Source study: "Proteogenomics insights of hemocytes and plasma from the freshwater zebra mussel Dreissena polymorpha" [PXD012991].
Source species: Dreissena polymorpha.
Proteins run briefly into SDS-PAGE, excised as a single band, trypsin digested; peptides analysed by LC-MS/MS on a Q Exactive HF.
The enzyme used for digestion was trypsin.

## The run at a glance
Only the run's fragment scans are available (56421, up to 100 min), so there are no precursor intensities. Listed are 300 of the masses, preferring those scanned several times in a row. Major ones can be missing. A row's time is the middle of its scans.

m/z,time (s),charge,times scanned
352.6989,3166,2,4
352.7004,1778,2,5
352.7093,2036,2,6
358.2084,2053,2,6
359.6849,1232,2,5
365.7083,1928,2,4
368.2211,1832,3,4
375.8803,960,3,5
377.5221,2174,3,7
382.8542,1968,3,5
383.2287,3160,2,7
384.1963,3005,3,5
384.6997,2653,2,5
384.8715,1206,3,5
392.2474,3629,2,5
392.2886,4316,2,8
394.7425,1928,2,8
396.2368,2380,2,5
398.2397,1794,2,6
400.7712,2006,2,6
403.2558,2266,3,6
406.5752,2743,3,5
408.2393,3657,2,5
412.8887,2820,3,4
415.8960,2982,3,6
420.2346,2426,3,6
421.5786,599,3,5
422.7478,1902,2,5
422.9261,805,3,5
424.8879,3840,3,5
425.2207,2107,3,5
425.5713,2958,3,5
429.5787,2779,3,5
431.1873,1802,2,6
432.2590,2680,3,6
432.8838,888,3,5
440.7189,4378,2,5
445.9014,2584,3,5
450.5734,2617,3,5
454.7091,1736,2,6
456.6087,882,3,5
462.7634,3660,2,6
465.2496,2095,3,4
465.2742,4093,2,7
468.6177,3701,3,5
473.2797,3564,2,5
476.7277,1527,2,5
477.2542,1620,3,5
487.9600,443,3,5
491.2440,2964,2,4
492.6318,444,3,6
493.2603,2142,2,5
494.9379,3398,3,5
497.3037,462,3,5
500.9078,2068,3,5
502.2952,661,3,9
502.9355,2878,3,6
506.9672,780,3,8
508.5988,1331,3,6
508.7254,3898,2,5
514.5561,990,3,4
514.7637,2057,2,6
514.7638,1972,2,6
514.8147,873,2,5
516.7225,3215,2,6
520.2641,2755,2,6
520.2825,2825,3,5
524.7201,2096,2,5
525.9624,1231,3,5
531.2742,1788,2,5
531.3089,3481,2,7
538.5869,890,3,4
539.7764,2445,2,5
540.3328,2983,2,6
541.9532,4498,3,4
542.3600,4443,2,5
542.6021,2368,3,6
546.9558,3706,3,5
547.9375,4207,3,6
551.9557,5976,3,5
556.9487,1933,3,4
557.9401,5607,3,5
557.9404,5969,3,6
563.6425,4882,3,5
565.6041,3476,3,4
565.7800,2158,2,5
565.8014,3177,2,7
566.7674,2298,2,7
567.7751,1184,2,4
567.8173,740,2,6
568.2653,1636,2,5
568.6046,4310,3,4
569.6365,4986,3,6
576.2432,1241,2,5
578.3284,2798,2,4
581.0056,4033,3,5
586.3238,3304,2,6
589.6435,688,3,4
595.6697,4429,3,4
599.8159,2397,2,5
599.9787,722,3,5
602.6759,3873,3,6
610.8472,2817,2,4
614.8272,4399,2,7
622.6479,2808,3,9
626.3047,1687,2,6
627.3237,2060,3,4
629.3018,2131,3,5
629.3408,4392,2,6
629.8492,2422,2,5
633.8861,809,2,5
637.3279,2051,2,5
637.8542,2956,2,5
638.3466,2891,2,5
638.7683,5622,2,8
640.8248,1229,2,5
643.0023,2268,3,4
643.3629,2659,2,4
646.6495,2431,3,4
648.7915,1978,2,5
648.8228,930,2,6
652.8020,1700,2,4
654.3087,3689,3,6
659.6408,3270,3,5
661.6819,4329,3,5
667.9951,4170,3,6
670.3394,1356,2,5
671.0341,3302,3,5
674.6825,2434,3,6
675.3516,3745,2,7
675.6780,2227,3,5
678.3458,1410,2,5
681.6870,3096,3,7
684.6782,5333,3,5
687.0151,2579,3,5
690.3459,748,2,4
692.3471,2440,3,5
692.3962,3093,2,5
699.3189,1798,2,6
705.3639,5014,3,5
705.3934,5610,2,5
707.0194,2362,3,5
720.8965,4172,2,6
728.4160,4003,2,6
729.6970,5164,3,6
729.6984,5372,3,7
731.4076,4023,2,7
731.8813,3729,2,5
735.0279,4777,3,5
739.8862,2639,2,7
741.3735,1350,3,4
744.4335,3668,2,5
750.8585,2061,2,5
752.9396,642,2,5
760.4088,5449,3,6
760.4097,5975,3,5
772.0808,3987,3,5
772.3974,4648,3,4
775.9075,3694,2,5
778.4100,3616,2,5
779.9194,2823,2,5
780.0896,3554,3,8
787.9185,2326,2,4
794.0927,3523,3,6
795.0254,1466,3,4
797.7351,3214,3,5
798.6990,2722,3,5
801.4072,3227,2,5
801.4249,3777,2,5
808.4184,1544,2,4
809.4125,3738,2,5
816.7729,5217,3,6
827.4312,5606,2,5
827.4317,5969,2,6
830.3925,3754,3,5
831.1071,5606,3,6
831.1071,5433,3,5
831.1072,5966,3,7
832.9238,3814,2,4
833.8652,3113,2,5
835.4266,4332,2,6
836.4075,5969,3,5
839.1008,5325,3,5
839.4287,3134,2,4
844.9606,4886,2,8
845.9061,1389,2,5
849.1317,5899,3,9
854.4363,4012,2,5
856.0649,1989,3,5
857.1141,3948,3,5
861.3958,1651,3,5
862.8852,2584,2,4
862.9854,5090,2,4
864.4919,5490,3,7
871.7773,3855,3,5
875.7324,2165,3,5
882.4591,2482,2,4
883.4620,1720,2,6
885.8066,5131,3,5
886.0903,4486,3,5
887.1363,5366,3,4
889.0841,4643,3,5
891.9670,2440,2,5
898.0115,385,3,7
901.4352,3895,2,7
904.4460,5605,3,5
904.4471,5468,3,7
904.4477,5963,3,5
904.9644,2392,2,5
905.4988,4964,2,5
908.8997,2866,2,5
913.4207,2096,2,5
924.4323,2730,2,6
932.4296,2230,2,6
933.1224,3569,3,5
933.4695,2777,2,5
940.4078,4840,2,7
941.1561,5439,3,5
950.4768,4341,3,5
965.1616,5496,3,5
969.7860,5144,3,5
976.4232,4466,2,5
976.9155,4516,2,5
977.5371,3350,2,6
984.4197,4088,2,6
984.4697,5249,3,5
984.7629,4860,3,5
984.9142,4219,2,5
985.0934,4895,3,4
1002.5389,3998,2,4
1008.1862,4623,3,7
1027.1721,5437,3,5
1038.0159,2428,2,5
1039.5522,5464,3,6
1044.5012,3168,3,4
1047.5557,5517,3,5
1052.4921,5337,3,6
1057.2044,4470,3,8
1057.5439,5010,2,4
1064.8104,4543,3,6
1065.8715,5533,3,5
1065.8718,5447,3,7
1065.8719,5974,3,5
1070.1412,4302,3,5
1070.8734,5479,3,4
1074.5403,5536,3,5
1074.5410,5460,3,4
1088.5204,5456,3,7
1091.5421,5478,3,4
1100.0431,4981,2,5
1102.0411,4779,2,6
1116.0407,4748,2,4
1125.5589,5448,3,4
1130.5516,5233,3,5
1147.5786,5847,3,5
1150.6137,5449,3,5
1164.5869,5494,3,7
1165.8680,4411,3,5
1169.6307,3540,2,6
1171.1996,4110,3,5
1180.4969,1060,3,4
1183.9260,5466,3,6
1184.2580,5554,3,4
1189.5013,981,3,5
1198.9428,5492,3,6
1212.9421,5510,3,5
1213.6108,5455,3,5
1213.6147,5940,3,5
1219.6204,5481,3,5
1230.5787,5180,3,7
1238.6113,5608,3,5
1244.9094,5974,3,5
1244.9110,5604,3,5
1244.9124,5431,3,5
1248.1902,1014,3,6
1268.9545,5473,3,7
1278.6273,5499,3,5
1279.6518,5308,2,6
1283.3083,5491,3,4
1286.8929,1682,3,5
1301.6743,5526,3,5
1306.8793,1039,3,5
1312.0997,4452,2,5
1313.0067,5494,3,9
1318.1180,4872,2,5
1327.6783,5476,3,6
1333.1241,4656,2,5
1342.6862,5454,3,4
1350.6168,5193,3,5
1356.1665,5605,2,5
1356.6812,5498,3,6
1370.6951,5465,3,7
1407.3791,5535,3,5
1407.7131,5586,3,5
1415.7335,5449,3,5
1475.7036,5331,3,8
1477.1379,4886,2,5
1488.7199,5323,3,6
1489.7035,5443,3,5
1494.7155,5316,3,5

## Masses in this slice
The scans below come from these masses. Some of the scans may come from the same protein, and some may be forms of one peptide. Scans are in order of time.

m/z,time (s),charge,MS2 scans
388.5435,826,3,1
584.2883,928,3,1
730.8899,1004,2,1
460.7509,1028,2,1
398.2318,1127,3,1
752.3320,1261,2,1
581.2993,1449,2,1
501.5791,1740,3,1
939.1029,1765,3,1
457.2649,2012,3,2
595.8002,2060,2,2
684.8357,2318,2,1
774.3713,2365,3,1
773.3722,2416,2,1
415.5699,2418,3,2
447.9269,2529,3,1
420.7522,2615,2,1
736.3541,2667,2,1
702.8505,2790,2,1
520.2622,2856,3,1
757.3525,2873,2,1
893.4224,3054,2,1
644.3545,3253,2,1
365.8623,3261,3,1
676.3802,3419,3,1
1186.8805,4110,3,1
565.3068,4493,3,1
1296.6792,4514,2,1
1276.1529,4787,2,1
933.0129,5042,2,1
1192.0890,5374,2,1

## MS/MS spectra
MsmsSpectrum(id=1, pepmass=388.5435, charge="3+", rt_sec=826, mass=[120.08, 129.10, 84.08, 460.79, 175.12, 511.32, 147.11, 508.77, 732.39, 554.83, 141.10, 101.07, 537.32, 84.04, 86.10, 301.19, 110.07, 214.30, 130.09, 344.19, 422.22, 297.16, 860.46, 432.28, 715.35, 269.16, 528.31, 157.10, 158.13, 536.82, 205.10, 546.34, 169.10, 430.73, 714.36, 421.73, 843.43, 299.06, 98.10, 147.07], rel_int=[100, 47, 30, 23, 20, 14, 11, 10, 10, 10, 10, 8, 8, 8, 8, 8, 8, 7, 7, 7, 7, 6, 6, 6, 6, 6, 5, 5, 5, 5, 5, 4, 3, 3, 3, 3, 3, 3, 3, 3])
Assignment: FGVQADRKDK
Est. probability: 0.99
Annotated peaks:
84.04,imm Q-NH3
84.08,imm K-NH3
101.07,imm Q
120.08,imm F
129.10,y1-H2O
130.09,y1-NH3
147.11,y1
205.10,b2
421.73,y7-H2O++
422.22,y7-NH3++
430.73,y7++
508.77,y9++
546.34,y4
732.39,y6
843.43,y7-NH3
860.46,y7

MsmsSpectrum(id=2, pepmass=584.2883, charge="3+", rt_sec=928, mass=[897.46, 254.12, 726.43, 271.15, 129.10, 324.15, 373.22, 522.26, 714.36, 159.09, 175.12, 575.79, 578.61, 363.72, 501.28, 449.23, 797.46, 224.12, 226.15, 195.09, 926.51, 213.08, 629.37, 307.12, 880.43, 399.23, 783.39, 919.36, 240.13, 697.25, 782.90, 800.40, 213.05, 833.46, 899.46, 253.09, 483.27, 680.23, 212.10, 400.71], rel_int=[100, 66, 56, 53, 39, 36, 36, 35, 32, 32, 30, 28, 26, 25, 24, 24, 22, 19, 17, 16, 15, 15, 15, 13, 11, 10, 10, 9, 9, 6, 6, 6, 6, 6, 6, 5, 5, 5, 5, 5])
Assignment: WHDEEKEAPKQPTR
Est. probability: 0.99
Annotated peaks:
159.09,imm W
175.12,y1
226.15,int. PK
253.09,int. HD
324.15,b2
363.72,y6++
373.22,y3
399.23,y7++
483.27,y4-H2O
501.28,y4
522.26,y13+++
578.61,precursor-NH3+++
629.37,y5
697.25,b5
714.36,y12++
726.43,y6
782.90,y13++
797.46,y7
926.51,y8

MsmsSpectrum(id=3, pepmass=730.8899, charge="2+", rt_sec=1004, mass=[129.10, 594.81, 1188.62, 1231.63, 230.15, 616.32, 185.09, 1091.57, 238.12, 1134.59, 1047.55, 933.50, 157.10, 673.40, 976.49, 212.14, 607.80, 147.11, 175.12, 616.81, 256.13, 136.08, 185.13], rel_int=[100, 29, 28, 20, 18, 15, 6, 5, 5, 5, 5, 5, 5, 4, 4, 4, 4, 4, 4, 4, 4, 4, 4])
Assignment: TKPSASSEGAK[Carbamyl]NLK
Est. probability: 0.35
Other possibilities: none of these, 0.65
Annotated peaks:
129.10,y1-H2O
147.11,y1
212.14,b2-H2O
230.15,b2
238.12,int. PSA-H2O
256.13,int. PSA
607.80,y12-NH3++
616.32,y12++
673.40,y6
976.49,y9
1047.55,y10
1134.59,y11
1231.63,y12

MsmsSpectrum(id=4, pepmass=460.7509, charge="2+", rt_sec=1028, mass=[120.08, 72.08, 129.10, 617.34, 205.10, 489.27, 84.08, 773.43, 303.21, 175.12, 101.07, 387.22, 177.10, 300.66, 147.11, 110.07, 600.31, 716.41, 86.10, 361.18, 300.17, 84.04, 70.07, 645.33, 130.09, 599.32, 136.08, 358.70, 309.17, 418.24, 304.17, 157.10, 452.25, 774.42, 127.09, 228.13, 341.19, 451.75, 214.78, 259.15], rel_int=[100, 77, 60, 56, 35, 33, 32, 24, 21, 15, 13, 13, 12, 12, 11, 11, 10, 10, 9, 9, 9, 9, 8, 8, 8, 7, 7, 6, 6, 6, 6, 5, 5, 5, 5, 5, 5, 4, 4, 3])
Compared with scan 1, this peptide measures about 243.12 Da lighter. Shared peaks include that scan's b2 and y1. Moved by the same mass, divided by the ion's charge: scan 1's y4 to 303.21 (y2 here), y6 to 489.27 (y4 here), y7 to 617.34 (y5 here), y7++ to 309.17 (y5++ here), y9++ to 387.22 (y7++ here).
Assignment: FGVQADRK
Est. probability: 0.99
Annotated peaks:
72.08,imm V
84.04,imm Q-NH3
84.08,imm K-NH3
101.07,imm Q
120.08,imm F
129.10,y1-H2O
130.09,y1-NH3
147.11,y1
157.10,int. GV
177.10,a2
205.10,b2
228.13,int. VQ
300.17,y5-H2O++
300.66,y5-NH3++
303.21,y2
304.17,b3
309.17,y5++
358.70,y6++
387.22,y7++
418.24,y3
489.27,y4
599.32,y5-H2O
600.31,y5-NH3
617.34,y5
716.41,y6
773.43,y7

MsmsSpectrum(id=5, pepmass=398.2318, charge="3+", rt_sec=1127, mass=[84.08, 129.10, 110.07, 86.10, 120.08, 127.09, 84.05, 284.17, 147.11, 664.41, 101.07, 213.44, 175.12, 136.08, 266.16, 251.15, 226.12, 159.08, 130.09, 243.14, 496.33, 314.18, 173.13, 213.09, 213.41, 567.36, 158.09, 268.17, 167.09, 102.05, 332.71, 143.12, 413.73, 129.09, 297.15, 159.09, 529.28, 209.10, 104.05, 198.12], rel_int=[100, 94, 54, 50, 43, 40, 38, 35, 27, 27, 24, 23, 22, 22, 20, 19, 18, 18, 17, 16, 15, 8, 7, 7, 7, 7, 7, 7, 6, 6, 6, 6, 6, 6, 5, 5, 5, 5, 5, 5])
Assignment: AK[Carbamyl]ASQPAVIHK
Est. probability: 0.75
Other possibilities: [Carbamyl]-AKASQPAVIHK, 0.10
Annotated peaks (top candidate):
84.05,imm Q-NH3
84.08,imm K-NH3
86.10,imm L/I
101.07,imm Q
110.07,imm H
129.10,y1-H2O
130.09,y1-NH3
147.11,y1
226.12,b2-NH3
243.14,b2
266.16,y2-H2O
268.17,int. PAV
284.17,y2
297.15,b3-NH3
314.18,b3
332.71,y6++
496.33,y4
529.28,b5
567.36,y5
664.41,y6

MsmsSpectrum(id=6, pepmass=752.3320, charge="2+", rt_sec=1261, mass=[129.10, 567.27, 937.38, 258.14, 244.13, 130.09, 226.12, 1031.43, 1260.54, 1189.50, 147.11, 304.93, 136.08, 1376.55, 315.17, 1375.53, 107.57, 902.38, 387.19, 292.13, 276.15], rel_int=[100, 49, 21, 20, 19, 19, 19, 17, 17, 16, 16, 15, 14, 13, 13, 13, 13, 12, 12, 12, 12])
Assignment: KDASAEGYDYQEK
Est. probability: 0.99
Annotated peaks:
129.10,y1-H2O
130.09,y1-NH3
136.08,imm Y
147.11,y1
226.12,b2-H2O
244.13,b2
258.14,y2-H2O
276.15,y2
315.17,b3
387.19,y3-NH3
567.27,y4
902.38,y7
937.38,b9
1031.43,y8
1189.50,y10
1260.54,y11

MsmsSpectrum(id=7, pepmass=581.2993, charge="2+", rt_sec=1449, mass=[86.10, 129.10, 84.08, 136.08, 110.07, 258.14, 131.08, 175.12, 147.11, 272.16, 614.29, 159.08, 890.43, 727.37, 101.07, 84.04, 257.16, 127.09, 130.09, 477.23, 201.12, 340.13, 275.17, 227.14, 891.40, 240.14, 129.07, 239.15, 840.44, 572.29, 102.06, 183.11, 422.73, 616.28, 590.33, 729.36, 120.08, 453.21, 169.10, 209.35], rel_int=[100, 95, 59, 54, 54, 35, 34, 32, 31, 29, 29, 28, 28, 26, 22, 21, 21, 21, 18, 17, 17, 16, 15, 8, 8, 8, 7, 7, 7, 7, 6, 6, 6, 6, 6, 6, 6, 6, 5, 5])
Assignment: SALYLHSDQK
Est. probability: 0.99
Annotated peaks:
84.04,imm Q-NH3
84.08,imm K-NH3
86.10,imm L/I
101.07,imm Q
110.07,imm H
129.10,y1-H2O
130.09,y1-NH3
131.08,a2
136.08,imm Y
147.11,y1
159.08,b2
257.16,y2-H2O
258.14,y2-NH3
272.16,b3
275.17,y2
340.13,int. HSD
453.21,int. LHSD
477.23,y4
572.29,precursor-H2O++
614.29,y5
727.37,y6
890.43,y7

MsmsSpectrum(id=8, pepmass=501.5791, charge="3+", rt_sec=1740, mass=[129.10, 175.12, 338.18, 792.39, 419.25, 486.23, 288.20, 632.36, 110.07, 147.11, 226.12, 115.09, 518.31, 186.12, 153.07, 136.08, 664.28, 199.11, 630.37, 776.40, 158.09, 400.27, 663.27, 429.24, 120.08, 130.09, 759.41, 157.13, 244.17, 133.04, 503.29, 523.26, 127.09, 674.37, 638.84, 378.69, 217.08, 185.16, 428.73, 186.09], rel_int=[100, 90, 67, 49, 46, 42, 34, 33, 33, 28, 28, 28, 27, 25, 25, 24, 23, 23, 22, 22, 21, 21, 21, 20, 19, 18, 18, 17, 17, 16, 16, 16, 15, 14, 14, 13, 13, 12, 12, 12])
Assignment: GKNADPQC[Carbamidomethyl]NVMLR
Est. probability: 0.99
Annotated peaks:
133.04,imm C(cam)
158.09,y1-NH3
175.12,y1
186.12,b2
288.20,y2
419.25,y3
486.23,b5
518.31,y4
632.36,y5
792.39,y6

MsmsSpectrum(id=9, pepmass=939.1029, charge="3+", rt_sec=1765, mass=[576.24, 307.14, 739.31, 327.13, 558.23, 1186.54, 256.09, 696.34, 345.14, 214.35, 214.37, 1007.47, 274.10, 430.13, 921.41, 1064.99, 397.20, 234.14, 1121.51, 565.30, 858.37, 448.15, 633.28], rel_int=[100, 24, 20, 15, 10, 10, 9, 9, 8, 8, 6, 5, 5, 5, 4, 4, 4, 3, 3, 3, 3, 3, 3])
Assignment: DASAVGWDHQEKLEQHESQKDYSK
Est. probability: 0.90
Annotated peaks:
234.14,y2
256.09,b3-H2O
274.10,b3
327.13,b4-H2O
345.14,b4
397.20,y3
1007.47,y16++
1064.99,y17++
1121.51,y9
1186.54,y19++

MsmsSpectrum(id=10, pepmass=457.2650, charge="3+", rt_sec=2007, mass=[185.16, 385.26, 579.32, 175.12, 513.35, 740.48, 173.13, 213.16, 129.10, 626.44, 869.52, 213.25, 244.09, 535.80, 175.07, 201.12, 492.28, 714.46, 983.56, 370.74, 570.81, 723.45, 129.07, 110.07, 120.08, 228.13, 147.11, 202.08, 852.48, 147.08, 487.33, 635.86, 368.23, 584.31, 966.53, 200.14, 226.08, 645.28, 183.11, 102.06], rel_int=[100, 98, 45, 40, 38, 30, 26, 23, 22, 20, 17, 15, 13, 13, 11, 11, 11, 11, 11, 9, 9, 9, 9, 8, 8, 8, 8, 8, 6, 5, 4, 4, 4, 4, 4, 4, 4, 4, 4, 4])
Assignment: VLSSNENLKPLR
Est. probability: 0.99
Annotated peaks:
102.06,imm E
147.08,int. SS-CO
173.13,int. LS-CO
175.07,int. SS
175.12,y1
183.11,int. LS-H2O
185.16,a2
200.14,int. NL-CO
201.12,int. LS
202.08,int. SN
213.16,b2
226.08,int. NE-H2O
228.13,int. NL
244.09,int. NE
368.23,y3-NH3
370.74,y6++
385.26,y3
492.28,y8++
513.35,y4
535.80,y9++
570.81,y10-NH3++
579.32,y10++
626.44,y5
635.86,y11++
723.45,y6-NH3
740.48,y6
869.52,y7
966.53,y8-NH3
983.56,y8

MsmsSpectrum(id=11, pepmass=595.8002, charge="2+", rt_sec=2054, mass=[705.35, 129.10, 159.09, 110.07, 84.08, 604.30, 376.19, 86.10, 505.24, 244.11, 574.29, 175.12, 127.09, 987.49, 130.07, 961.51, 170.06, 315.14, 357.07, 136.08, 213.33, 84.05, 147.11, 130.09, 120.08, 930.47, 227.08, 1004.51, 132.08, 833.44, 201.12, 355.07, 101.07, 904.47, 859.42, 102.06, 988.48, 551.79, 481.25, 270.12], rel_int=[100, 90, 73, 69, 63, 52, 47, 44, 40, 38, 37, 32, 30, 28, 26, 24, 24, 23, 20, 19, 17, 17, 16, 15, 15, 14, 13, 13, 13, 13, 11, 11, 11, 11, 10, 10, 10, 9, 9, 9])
Assignment: WGAK[Carbamyl]TVEGSGR
Est. probability: 0.90
Annotated peaks:
84.05,imm E-H2O
102.06,imm E
159.09,imm W
175.12,y1
201.12,int. TV
244.11,b2
315.14,b3
376.19,y4
505.24,y5
604.30,y6
705.35,y7
859.42,y8-NH3
930.47,y9-NH3
987.49,y10-NH3
1004.51,y10

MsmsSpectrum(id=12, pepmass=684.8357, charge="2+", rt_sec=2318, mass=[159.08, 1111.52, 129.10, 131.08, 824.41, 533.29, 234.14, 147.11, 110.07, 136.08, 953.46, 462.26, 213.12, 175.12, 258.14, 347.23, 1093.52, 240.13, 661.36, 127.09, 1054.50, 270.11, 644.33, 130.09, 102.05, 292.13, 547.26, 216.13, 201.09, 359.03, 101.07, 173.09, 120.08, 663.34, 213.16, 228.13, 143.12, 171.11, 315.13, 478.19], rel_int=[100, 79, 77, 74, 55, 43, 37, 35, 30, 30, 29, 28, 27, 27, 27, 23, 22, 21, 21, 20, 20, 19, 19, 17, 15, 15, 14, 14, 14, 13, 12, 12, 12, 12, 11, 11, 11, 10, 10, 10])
Assignment: SAVGTEYQADLSK
Est. probability: 0.99
Annotated peaks:
101.07,imm Q
102.05,imm E
129.10,y1-H2O
130.09,y1-NH3
131.08,a2
136.08,imm Y
143.12,int. AV-CO
147.11,y1
159.08,b2
171.11,int. AV
216.13,y2-H2O
228.13,int. AVG
234.14,y2
240.13,b3-H2O
258.14,b3
292.13,int. YQ
315.13,int. QAD
347.23,y3
462.26,y4
478.19,int. YQAD
533.29,y5
547.26,y10-H2O++
644.33,y6-NH3
661.36,y6
824.41,y7
953.46,y8
1054.50,y9
1093.52,y10-H2O
1111.52,y10

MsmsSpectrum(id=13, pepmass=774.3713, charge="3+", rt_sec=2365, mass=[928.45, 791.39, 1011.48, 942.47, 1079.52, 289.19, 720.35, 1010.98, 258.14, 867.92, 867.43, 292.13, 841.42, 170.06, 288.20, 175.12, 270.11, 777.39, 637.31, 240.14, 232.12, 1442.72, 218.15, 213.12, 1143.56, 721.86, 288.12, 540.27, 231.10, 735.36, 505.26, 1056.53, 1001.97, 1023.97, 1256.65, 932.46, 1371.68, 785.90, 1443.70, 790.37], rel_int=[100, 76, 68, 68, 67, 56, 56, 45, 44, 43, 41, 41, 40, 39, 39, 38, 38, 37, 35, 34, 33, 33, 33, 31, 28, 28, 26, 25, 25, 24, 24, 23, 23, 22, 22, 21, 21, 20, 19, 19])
Assignment: unidentified

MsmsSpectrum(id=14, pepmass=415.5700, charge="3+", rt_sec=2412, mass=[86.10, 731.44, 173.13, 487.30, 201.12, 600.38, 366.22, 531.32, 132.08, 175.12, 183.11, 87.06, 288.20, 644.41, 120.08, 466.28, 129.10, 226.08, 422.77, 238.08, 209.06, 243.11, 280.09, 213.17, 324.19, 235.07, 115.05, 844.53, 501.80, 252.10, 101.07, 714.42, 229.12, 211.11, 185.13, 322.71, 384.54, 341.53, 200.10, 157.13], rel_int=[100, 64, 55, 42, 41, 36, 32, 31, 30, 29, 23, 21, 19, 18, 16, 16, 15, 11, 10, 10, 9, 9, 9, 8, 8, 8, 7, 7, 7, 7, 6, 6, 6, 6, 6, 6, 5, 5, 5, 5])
Assignment: NQASISLDKLR
Est. probability: 0.99
Annotated peaks:
86.10,imm L/I
87.06,a1
101.07,imm Q
173.13,int. SI-CO
175.12,y1
183.11,int. SI-H2O
200.10,int. QA
201.12,int. SI
226.08,b2-NH3
229.12,int. LD
243.11,b2
288.20,y2
322.71,y5++
366.22,y6++
422.77,y7++
466.28,y8++
501.80,y9++
531.32,y4
644.41,y5
714.42,y6-NH3
731.44,y6
844.53,y7

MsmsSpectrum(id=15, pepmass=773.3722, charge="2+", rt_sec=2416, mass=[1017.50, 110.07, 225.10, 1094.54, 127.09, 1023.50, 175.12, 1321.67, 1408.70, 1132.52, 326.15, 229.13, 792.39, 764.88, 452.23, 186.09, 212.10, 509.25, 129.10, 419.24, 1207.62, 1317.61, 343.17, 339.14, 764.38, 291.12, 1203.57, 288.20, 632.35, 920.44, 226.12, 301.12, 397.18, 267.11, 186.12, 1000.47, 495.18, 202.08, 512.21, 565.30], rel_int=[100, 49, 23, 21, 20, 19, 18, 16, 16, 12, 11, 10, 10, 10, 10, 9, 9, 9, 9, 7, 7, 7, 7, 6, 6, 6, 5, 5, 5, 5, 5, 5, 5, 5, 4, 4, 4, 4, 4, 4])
Relative to scan 8, the neutral mass is about 43.01 Da heavier. The peaks in common include scan 8's y1, y2, y3, y5 and y6.
Assignment: GK[Carbamyl]NADPQC[Carbamidomethyl]NVMLR
Est. probability: 0.65
Other possibilities: [Carbamyl]-GKNADPQC[Carbamidomethyl]NVMLR, 0.25
Annotated peaks (top candidate):
175.12,y1
186.09,int. NA
212.10,b2-NH3
226.12,int. PQ
229.13,b2
288.20,y2
301.12,int. NAD
326.15,b3-NH3
343.17,b3
397.18,b4-NH3
419.24,y3
509.25,y8++
512.21,b5-NH3
632.35,y5
792.39,y6
920.44,y7
1000.47,y8-NH3
1017.50,y8
1132.52,y9
1317.61,y11

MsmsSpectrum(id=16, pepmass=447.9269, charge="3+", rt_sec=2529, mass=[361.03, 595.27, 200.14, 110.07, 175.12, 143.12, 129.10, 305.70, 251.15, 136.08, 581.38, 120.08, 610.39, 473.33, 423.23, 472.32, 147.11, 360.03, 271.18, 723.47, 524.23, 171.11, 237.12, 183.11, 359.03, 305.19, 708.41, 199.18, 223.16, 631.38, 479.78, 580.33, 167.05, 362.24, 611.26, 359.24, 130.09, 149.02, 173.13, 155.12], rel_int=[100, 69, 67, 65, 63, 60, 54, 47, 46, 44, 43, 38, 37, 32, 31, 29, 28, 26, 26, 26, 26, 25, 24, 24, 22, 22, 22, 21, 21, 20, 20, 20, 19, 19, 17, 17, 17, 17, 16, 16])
Assignment: unidentified

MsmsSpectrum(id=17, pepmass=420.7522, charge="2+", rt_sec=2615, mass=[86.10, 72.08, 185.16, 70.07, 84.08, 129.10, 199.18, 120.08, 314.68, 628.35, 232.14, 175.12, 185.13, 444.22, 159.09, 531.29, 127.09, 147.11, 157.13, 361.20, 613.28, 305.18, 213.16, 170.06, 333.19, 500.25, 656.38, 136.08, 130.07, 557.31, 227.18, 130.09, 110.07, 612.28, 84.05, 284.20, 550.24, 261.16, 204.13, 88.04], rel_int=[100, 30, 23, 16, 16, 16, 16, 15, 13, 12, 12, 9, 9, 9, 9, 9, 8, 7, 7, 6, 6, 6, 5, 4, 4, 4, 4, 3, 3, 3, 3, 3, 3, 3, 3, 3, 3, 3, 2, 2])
Assignment: LAVLPDGR
Est. probability: 0.98
Annotated peaks:
70.07,imm P
72.08,imm V
86.10,imm L/I
88.04,imm D
157.13,a2
175.12,y1
185.13,b2
185.16,int. VL-CO
213.16,int. VL
232.14,y2
284.20,b3
444.22,y4
557.31,y5
656.38,y6

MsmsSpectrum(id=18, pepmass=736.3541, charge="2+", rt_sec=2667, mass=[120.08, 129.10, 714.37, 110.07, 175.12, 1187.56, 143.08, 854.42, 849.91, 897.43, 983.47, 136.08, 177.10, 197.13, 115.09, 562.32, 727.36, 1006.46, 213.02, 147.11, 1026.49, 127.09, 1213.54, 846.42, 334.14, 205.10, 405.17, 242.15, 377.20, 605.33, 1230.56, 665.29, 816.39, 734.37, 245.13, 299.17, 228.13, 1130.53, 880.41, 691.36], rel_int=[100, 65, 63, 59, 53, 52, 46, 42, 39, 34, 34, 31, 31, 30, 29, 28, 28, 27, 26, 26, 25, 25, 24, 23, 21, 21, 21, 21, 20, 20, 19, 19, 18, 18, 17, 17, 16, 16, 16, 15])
Assignment: AAVGFEYEGK[Carbamyl]TEK
Est. probability: 0.75
Other possibilities: none of these, 0.25
Annotated peaks:
115.09,a2
120.08,imm F
129.10,y1-H2O
136.08,imm Y
143.08,b2
147.11,y1
228.13,int. AVG
242.15,b3
299.17,b4
334.14,int. GFE
377.20,y3
605.33,y5
727.36,precursor-H2O++
734.37,y6
880.41,y7-NH3
897.43,y7
1213.54,y10-NH3
1230.56,y10

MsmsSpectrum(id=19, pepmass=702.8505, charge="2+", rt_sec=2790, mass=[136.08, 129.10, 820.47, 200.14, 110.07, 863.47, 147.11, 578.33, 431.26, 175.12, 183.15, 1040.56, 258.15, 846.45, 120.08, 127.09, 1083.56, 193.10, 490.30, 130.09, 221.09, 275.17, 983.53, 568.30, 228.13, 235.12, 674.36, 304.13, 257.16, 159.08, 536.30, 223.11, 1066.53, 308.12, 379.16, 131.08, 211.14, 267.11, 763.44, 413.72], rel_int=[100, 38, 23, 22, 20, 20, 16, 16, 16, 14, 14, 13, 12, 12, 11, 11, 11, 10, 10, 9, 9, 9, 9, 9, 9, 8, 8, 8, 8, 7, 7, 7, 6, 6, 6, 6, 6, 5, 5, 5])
Assignment: ASYGYGGK[Carbamyl]FGVQK
Est. probability: 0.45
Other possibilities: none of these, 0.55
Annotated peaks:
120.08,imm F
129.10,y1-H2O
130.09,y1-NH3
131.08,a2
136.08,imm Y
147.11,y1
159.08,b2
193.10,int. YG-CO
200.14,int. VQ-CO
221.09,int. YG
228.13,int. VQ
257.16,y2-H2O
258.15,y2-NH3
275.17,y2
304.13,b3-H2O
308.12,int. SYG
379.16,b4
431.26,y4
578.33,y5
846.45,y8-NH3
863.47,y8
1066.53,y10-NH3
1083.56,y10

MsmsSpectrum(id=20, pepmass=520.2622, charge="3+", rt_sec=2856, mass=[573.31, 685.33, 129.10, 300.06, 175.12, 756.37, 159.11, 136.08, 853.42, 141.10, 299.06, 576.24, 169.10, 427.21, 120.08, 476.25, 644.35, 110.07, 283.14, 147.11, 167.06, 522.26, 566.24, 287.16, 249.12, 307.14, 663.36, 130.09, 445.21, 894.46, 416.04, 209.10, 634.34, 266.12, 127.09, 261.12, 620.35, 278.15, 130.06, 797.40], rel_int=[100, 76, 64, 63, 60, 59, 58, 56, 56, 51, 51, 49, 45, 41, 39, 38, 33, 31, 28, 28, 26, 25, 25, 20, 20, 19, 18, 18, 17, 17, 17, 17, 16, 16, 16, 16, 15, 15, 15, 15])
Assignment: AHGWNVPYVETSAK
Est. probability: 0.99
Annotated peaks:
110.07,imm H
129.10,y1-H2O
130.09,y1-NH3
136.08,imm Y
147.11,y1
209.10,b2
266.12,b3
566.24,b5
634.34,y6
797.40,y7
894.46,y8

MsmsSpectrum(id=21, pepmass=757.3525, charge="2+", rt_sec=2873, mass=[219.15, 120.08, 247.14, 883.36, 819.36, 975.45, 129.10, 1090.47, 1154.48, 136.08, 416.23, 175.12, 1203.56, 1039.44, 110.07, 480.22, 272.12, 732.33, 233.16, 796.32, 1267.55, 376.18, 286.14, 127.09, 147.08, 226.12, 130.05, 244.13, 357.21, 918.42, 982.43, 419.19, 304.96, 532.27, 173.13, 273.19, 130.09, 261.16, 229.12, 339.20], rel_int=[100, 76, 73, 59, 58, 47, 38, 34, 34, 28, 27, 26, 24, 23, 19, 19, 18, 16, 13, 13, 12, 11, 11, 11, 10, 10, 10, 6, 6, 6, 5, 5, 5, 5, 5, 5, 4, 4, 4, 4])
Assignment: VFLDGVSSNDGTM[Oxidation]R
Est. probability: 0.99
Annotated peaks:
120.08,imm F
175.12,y1
219.15,a2
226.12,int. GVS-H2O
229.12,int. LD
233.16,int. FL-CO
244.13,int. GVS
247.14,b2
261.16,int. FL
272.12,int. DGV
286.14,int. LDG
376.18,int. FLD
480.22,y4
532.27,b5
732.33,y7-CH4SO
796.32,y7
819.36,y8-CH4SO
883.36,y8
975.45,y10-CH4SO
982.43,y9
1039.44,y10
1090.47,y11-CH4SO
1154.48,y11
1203.56,y12-CH4SO
1267.55,y12

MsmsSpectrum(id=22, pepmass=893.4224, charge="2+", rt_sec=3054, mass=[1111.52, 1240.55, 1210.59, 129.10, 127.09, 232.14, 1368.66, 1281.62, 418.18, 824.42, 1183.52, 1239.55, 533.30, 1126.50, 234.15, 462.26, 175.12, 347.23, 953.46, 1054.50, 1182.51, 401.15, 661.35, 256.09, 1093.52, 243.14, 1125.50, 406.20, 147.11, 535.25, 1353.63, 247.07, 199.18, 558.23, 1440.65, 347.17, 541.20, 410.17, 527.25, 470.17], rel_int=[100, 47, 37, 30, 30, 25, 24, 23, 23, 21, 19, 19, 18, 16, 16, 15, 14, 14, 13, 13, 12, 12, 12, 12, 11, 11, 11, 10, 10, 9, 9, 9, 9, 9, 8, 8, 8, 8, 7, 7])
Relative to scan 12, the neutral mass is about 417.17 Da heavier. The peaks in common include scan 12's y2, y3, y4, y6, y7, y8, y9 and y10.
Assignment: MDK[Carbamyl]SAVGTEYQADLSK
Est. probability: 0.90
Annotated peaks:
129.10,y1-H2O
147.11,y1
234.15,y2
247.07,b2
347.23,y3
401.15,b3-NH3
418.18,b3
462.26,y4
558.23,b5-H2O
661.35,y6
824.42,y7
953.46,y8
1054.50,y9
1093.52,y10-H2O
1111.52,y10
1125.50,b10
1210.59,y11
1281.62,y12
1368.66,y13

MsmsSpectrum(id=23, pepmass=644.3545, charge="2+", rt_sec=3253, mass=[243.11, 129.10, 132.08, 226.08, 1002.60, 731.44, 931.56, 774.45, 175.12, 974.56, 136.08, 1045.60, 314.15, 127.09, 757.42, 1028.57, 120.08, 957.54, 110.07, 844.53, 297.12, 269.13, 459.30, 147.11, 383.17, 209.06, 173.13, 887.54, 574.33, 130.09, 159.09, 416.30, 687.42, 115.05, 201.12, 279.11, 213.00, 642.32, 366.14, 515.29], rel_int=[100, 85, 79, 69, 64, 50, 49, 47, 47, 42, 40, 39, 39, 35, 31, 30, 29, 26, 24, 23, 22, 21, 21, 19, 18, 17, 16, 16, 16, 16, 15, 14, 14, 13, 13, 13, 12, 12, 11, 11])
Against scan 14, the neutral mass is about 43.01 Da heavier. Shared peaks include scan 14's b2 and y1. Moved by the same mass: scan 14's y4 to 574.33, y5 to 687.42, y6 to 774.45, y7 to 887.54.
Assignment: NQASISLDK[Carbamyl]LR
Est. probability: 0.85
Other possibilities: none of these, 0.15
Annotated peaks:
173.13,int. SI-CO
175.12,y1
201.12,int. SI
226.08,b2-NH3
243.11,b2
297.12,b3-NH3
314.15,b3
383.17,b4-H2O
459.30,y3
574.33,y4
687.42,y5
757.42,y6-NH3
774.45,y6
887.54,y7
957.54,y8-NH3
974.56,y8
1028.57,y9-NH3
1045.60,y9

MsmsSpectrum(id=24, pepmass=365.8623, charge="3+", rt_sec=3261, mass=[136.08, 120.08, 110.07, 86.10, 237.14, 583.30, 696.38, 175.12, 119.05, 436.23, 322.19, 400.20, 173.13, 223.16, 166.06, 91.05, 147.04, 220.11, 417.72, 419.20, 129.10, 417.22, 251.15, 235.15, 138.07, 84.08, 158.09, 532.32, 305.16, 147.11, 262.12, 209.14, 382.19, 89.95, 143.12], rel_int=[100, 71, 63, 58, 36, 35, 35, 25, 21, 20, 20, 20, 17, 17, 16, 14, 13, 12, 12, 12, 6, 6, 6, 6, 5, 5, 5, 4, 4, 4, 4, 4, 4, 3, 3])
Assignment: YVHIFNFR
Est. probability: 0.99
Annotated peaks:
86.10,imm L/I
110.07,imm H
120.08,imm F
136.08,imm Y
158.09,y1-NH3
175.12,y1
209.14,int. VH-CO
223.16,int. HI-CO
235.15,a2
237.14,int. VH
251.15,int. HI
262.12,int. FN
305.16,y2-NH3
322.19,y2
382.19,b3-H2O
400.20,b3
417.22,y6++
419.20,y3-NH3
436.23,y3
583.30,y4
696.38,y5

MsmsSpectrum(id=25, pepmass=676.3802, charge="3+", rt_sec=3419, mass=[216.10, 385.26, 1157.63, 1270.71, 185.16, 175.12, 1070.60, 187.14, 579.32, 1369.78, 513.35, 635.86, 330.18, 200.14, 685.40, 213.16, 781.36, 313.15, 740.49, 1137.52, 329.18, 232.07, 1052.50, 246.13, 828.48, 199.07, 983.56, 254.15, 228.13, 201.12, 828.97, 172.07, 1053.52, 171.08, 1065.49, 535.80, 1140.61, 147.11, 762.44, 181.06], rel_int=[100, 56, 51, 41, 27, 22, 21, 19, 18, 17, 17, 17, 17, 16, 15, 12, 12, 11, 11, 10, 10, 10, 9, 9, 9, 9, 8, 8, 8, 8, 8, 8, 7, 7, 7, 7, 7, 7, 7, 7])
Relative to scan 10, this peptide measures about 657.35 Da heavier. Shared peaks include scan 10's y1, y3, y4, y8, y9++, y10++ and y11++.
Assignment: TNISAK[Carbamyl]VLSSNENLKPLR
Est. probability: 0.90
Annotated peaks:
175.12,y1
185.16,int. VL-CO
199.07,b2-NH3
200.14,int. NI-CO
201.12,int. IS
213.16,int. VL
216.10,b2
228.13,int. NI
329.18,b3
330.18,int. SAK[Carbamyl]
385.26,y3
513.35,y4
535.80,y9++
579.32,y10++
635.86,y11++
685.40,y12++
762.44,y13-NH3++
983.56,y8
1070.60,y9
1157.63,y10
1270.71,y11
1369.78,y12

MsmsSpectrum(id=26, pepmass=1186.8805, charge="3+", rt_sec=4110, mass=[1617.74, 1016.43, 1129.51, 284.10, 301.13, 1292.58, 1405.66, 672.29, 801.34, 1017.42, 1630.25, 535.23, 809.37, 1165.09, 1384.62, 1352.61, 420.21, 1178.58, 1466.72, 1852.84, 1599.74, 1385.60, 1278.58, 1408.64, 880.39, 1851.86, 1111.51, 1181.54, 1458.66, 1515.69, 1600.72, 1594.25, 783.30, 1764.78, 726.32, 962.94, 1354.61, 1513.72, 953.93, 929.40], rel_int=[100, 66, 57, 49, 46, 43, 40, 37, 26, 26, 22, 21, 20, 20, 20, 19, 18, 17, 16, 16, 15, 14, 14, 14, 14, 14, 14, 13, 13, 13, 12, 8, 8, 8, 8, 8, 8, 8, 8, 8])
Assignment: WNAGTNVLFTHHAEESFPDLYLSQEHDADSK
Est. probability: 0.99
Annotated peaks:
284.10,b2-NH3
301.13,b2
420.21,y4
535.23,y5
672.29,y6
726.32,b7-NH3
801.34,y7
809.37,y14++
929.40,y8
962.94,b17-NH3++
1016.43,y9
1111.51,y10-H2O
1129.51,y10
1278.58,y22++
1292.58,y11
1405.66,y12
1408.64,y24++
1594.25,y28++
1599.74,y14-H2O
1600.72,y14-NH3
1617.74,y14
1764.78,y15
1851.86,y16

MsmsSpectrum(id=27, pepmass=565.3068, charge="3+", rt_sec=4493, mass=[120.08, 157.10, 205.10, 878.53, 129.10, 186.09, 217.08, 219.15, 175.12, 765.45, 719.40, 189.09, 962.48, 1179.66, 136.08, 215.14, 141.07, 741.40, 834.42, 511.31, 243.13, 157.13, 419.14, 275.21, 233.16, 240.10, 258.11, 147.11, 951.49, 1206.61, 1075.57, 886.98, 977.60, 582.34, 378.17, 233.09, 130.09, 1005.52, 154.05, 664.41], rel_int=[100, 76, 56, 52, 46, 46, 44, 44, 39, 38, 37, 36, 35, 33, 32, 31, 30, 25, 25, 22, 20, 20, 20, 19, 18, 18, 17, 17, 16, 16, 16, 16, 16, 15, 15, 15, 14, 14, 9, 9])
Assignment: GGALSESDVLTEFLKK
Est. probability: 0.99
Annotated peaks:
120.08,imm F
129.10,y1-H2O
130.09,y1-NH3
147.11,y1
186.09,b3
275.21,y2
378.17,int. TEF
419.14,int. SESD
664.41,y5
765.45,y6
878.53,y7
977.60,y8
1179.66,y10

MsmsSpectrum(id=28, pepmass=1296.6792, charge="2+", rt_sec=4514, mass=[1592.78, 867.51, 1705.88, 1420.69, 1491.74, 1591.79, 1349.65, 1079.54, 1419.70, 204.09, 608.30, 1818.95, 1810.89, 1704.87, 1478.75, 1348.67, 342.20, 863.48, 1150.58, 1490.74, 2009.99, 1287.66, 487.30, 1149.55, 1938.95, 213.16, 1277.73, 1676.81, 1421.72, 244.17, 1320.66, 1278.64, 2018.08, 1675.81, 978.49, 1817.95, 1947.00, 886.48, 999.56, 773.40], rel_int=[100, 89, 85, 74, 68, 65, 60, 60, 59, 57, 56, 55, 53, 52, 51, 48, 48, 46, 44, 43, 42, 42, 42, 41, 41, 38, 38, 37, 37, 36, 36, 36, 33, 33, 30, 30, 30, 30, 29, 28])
Assignment: VLELQAGAGFQSAQITEQIYSNPK
Est. probability: 0.90
Annotated peaks:
213.16,b2
244.17,y2
342.20,b3
608.30,y5
978.49,y8
1079.54,y9
1287.66,precursor-H2O++
1478.75,y13
1810.89,y16
1938.95,y18
2009.99,y19

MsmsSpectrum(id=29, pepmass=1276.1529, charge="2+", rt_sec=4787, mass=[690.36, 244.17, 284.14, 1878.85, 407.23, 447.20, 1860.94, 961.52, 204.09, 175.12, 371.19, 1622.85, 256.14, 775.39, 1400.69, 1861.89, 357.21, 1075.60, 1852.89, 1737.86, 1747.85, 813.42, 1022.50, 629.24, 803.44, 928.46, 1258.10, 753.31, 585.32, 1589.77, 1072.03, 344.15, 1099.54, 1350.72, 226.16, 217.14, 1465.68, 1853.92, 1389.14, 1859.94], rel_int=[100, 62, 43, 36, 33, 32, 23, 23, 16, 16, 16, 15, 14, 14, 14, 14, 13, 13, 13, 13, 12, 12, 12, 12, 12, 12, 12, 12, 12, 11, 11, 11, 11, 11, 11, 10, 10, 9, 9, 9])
Assignment: LKDVELDDGNTFQ[Deamidated]ISALPWYPK as its M+1 isotope
Est. probability: 0.85
Other possibilities: none of these, 0.15
Annotated peaks:
226.16,y2-H2O
244.17,y2
256.14,int. PW-CO
284.14,int. PW
344.15,int. DVE
357.21,b3
407.23,y3
447.20,int. PWY
585.32,b5
690.36,y5
803.44,y6
928.46,b8
961.52,y8
1099.54,b10
1350.72,y11
1589.77,b14
1622.85,y14
1737.86,y15
1747.85,b16
1852.89,y16
1860.94,b17

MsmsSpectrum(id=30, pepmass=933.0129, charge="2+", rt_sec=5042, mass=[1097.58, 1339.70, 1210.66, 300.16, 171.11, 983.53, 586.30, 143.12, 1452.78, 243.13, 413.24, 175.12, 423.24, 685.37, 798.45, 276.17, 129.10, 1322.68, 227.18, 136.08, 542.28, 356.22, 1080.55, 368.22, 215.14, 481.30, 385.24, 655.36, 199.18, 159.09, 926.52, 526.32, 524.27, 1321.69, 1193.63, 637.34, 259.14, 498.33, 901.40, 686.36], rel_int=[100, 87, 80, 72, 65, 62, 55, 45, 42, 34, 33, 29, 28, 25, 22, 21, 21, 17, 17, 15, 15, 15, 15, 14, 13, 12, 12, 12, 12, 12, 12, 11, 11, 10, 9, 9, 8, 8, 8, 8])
Assignment: GLELLELNGQLVYFTR
Est. probability: 0.99
Annotated peaks:
136.08,imm Y
143.12,a2
171.11,b2
175.12,y1
199.18,int. LL-CO
215.14,int. LE-CO
227.18,int. LL
243.13,int. LE
259.14,y2-NH3
276.17,y2
300.16,b3
356.22,int. LEL
385.24,a4
413.24,b4
423.24,y3
498.33,a5
526.32,b5
586.30,y4
655.36,b6
685.37,y5
798.45,y6
926.52,y7
983.53,y8
1080.55,y9-NH3
1097.58,y9
1193.63,y10-NH3
1210.66,y10
1321.69,y11-H2O
1322.68,y11-NH3
1339.70,y11
1452.78,y12

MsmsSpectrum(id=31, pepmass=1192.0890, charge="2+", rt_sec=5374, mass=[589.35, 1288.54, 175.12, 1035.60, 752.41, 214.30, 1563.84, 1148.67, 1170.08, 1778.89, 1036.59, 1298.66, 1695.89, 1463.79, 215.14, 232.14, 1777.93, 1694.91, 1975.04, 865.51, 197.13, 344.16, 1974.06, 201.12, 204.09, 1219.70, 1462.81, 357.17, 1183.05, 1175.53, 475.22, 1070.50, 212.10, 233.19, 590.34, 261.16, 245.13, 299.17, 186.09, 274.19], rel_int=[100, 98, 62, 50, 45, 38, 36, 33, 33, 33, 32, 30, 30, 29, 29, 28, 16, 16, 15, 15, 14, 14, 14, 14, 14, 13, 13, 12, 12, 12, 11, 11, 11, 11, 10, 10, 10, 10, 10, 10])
Assignment: SPC[Carbamidomethyl]PVM[Oxidation]MTNEALGLLYPFIGR as its M+1 isotope
Est. probability: 0.85
Other possibilities: SPC[Carbamidomethyl]PVMM[Oxidation]TNEALGLLYPFIGR as its M+1 isotope, 0.10
Annotated peaks (top candidate):
175.12,y1
197.13,int. PV
232.14,y2
245.13,int. PF
261.16,int. FI
344.16,int. PVM[Oxidation]
589.35,y5
752.41,y6
865.51,y7
1035.60,y9
1148.67,y10
1183.05,precursor-NH3++
1219.70,y11
1462.81,y13
1563.84,y14
1694.91,y15
1777.93,y16-CH4SO
1974.06,y18-CH4SO

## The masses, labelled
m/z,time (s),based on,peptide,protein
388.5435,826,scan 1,FGVQADRKDK,SH3 domain-containing protein (A0A9D4CMY5)
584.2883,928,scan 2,WHDEEKEAPKQPTR,SH3 domain-containing protein (A0A9D4CMY5)
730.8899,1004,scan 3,TKPSASSEGAK[Carbamyl]NLK (only a guess),"SH3 domain-containing protein (A0A9D4CMY5), if the peptide is right"
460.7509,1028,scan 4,FGVQADRK,SH3 domain-containing protein (A0A9D4CMY5)
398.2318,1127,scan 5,AK[Carbamyl]ASQPAVIHK (site uncertain),small monomeric GTPase (A0A9D4C4B5)
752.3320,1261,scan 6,KDASAEGYDYQEK,SH3 domain-containing protein (A0A9D4CMY5)
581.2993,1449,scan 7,SALYLHSDQK,SAM-dependent MTase RsmB/NOP-type domain-containing protein (A0A9D4EQ76)
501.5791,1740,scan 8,GKNADPQC[Carbamidomethyl]NVMLR,SAM-dependent MTase RsmB/NOP-type domain-containing protein (A0A9D4IC68)
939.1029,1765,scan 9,DASAVGWDHQEKLEQHESQKDYSK,SH3 domain-containing protein (A0A9D4CMY5)
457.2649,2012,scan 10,VLSSNENLKPLR,SAM-dependent MTase RsmB/NOP-type domain-containing protein (A0A9D4IC68)
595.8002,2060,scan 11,WGAK[Carbamyl]TVEGSGR,SH3 domain-containing protein (A0A9D4CMY5)
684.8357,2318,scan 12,SAVGTEYQADLSK,SH3 domain-containing protein (A0A9D4CMY5)
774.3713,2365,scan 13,unlabelled,-
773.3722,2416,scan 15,GK[Carbamyl]NADPQC[Carbamidomethyl]NVMLR (site uncertain),SAM-dependent MTase RsmB/NOP-type domain-containing protein (A0A9D4IC68)
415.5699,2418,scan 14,NQASISLDKLR,SH3 domain-containing protein (A0A9D4CMY5)
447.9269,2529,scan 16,unlabelled,-
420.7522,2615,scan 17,LAVLPDGR,Uncharacterized protein (A0A9D4GWT8)
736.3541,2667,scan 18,AAVGFEYEGK[Carbamyl]TEK (uncertain),"SH3 domain-containing protein (A0A9D4CMY5), if the peptide is right"
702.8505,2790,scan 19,ASYGYGGK[Carbamyl]FGVQK (only a guess),"SH3 domain-containing protein (A0A9D4CMY5), if the peptide is right"
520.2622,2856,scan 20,AHGWNVPYVETSAK,small monomeric GTPase (A0A9D4C4B5)
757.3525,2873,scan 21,VFLDGVSSNDGTM[Oxidation]R,a variant or close relative of SAM-dependent MTase RsmB/NOP-type domain-containing protein (A0A9D4IC68)
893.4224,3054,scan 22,MDK[Carbamyl]SAVGTEYQADLSK,SH3 domain-containing protein (A0A9D4CMY5)
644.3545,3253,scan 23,NQASISLDK[Carbamyl]LR,SH3 domain-containing protein (A0A9D4CMY5)
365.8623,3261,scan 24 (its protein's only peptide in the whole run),YVHIFNFR,Tyrosine-protein phosphatase domain-containing protein (A0A9D3YBP3) (rests on one peptide)
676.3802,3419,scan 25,TNISAK[Carbamyl]VLSSNENLKPLR,SAM-dependent MTase RsmB/NOP-type domain-containing protein (A0A9D4IC68)
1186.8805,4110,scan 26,WNAGTNVLFTHHAEESFPDLYLSQEHDADSK,SAM-dependent MTase RsmB/NOP-type domain-containing protein (A0A9D4IC68)
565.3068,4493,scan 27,GGALSESDVLTEFLKK,SAM-dependent MTase RsmB/NOP-type domain-containing protein (A0A9D4IC68)
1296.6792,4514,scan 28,VLELQAGAGFQSAQITEQIYSNPK,SAM-dependent MTase RsmB/NOP-type domain-containing protein (A0A9D4IC68)
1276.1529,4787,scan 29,LKDVELDDGNTFQ[Deamidated]ISALPWYPK as its M+1 isotope,SAM-dependent MTase RsmB/NOP-type domain-containing protein (A0A9D4IC68)
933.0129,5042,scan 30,GLELLELNGQLVYFTR,SAM-dependent MTase RsmB/NOP-type domain-containing protein (A0A9D4IC68)
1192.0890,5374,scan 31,SPC[Carbamidomethyl]PVM[Oxidation]MTNEALGLLYPFIGR as its M+1 isotope (site uncertain),SAM-dependent MTase RsmB/NOP-type domain-containing protein (A0A9D4EQ76)

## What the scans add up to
- Scans 1, 2, 4, 6, 9, 11, 12, 14, 22 and 23: 9 peptides of SH3 domain-containing protein (DPMN_053026, A0A9D4CMY5). These scans cover residues 39-60, 96-111, 126-135, 244-256, 282-305 and 400-413 of its 563 residues. Scans 3, 18 and 19 may belong here too.
- Scans 5 and 20: 2 peptides of small monomeric GTPase (DPMN_059928, A0A9D4C4B5). These scans cover residues 5-15 and 145-158 of its 201 residues.
- Scans 7 and 31: 2 peptides of SAM-dependent MTase RsmB/NOP-type domain-containing protein (DPMN_162895, A0A9D4EQ76). These scans cover residues 132-141 and 467-487 of its 600 residues.
- Scans 8, 10, 15, 21, 25, 26, 27, 28, 29 and 30: 9 peptides of SAM-dependent MTase RsmB/NOP-type domain-containing protein (DPMN_169396, A0A9D4IC68) or of its close relatives.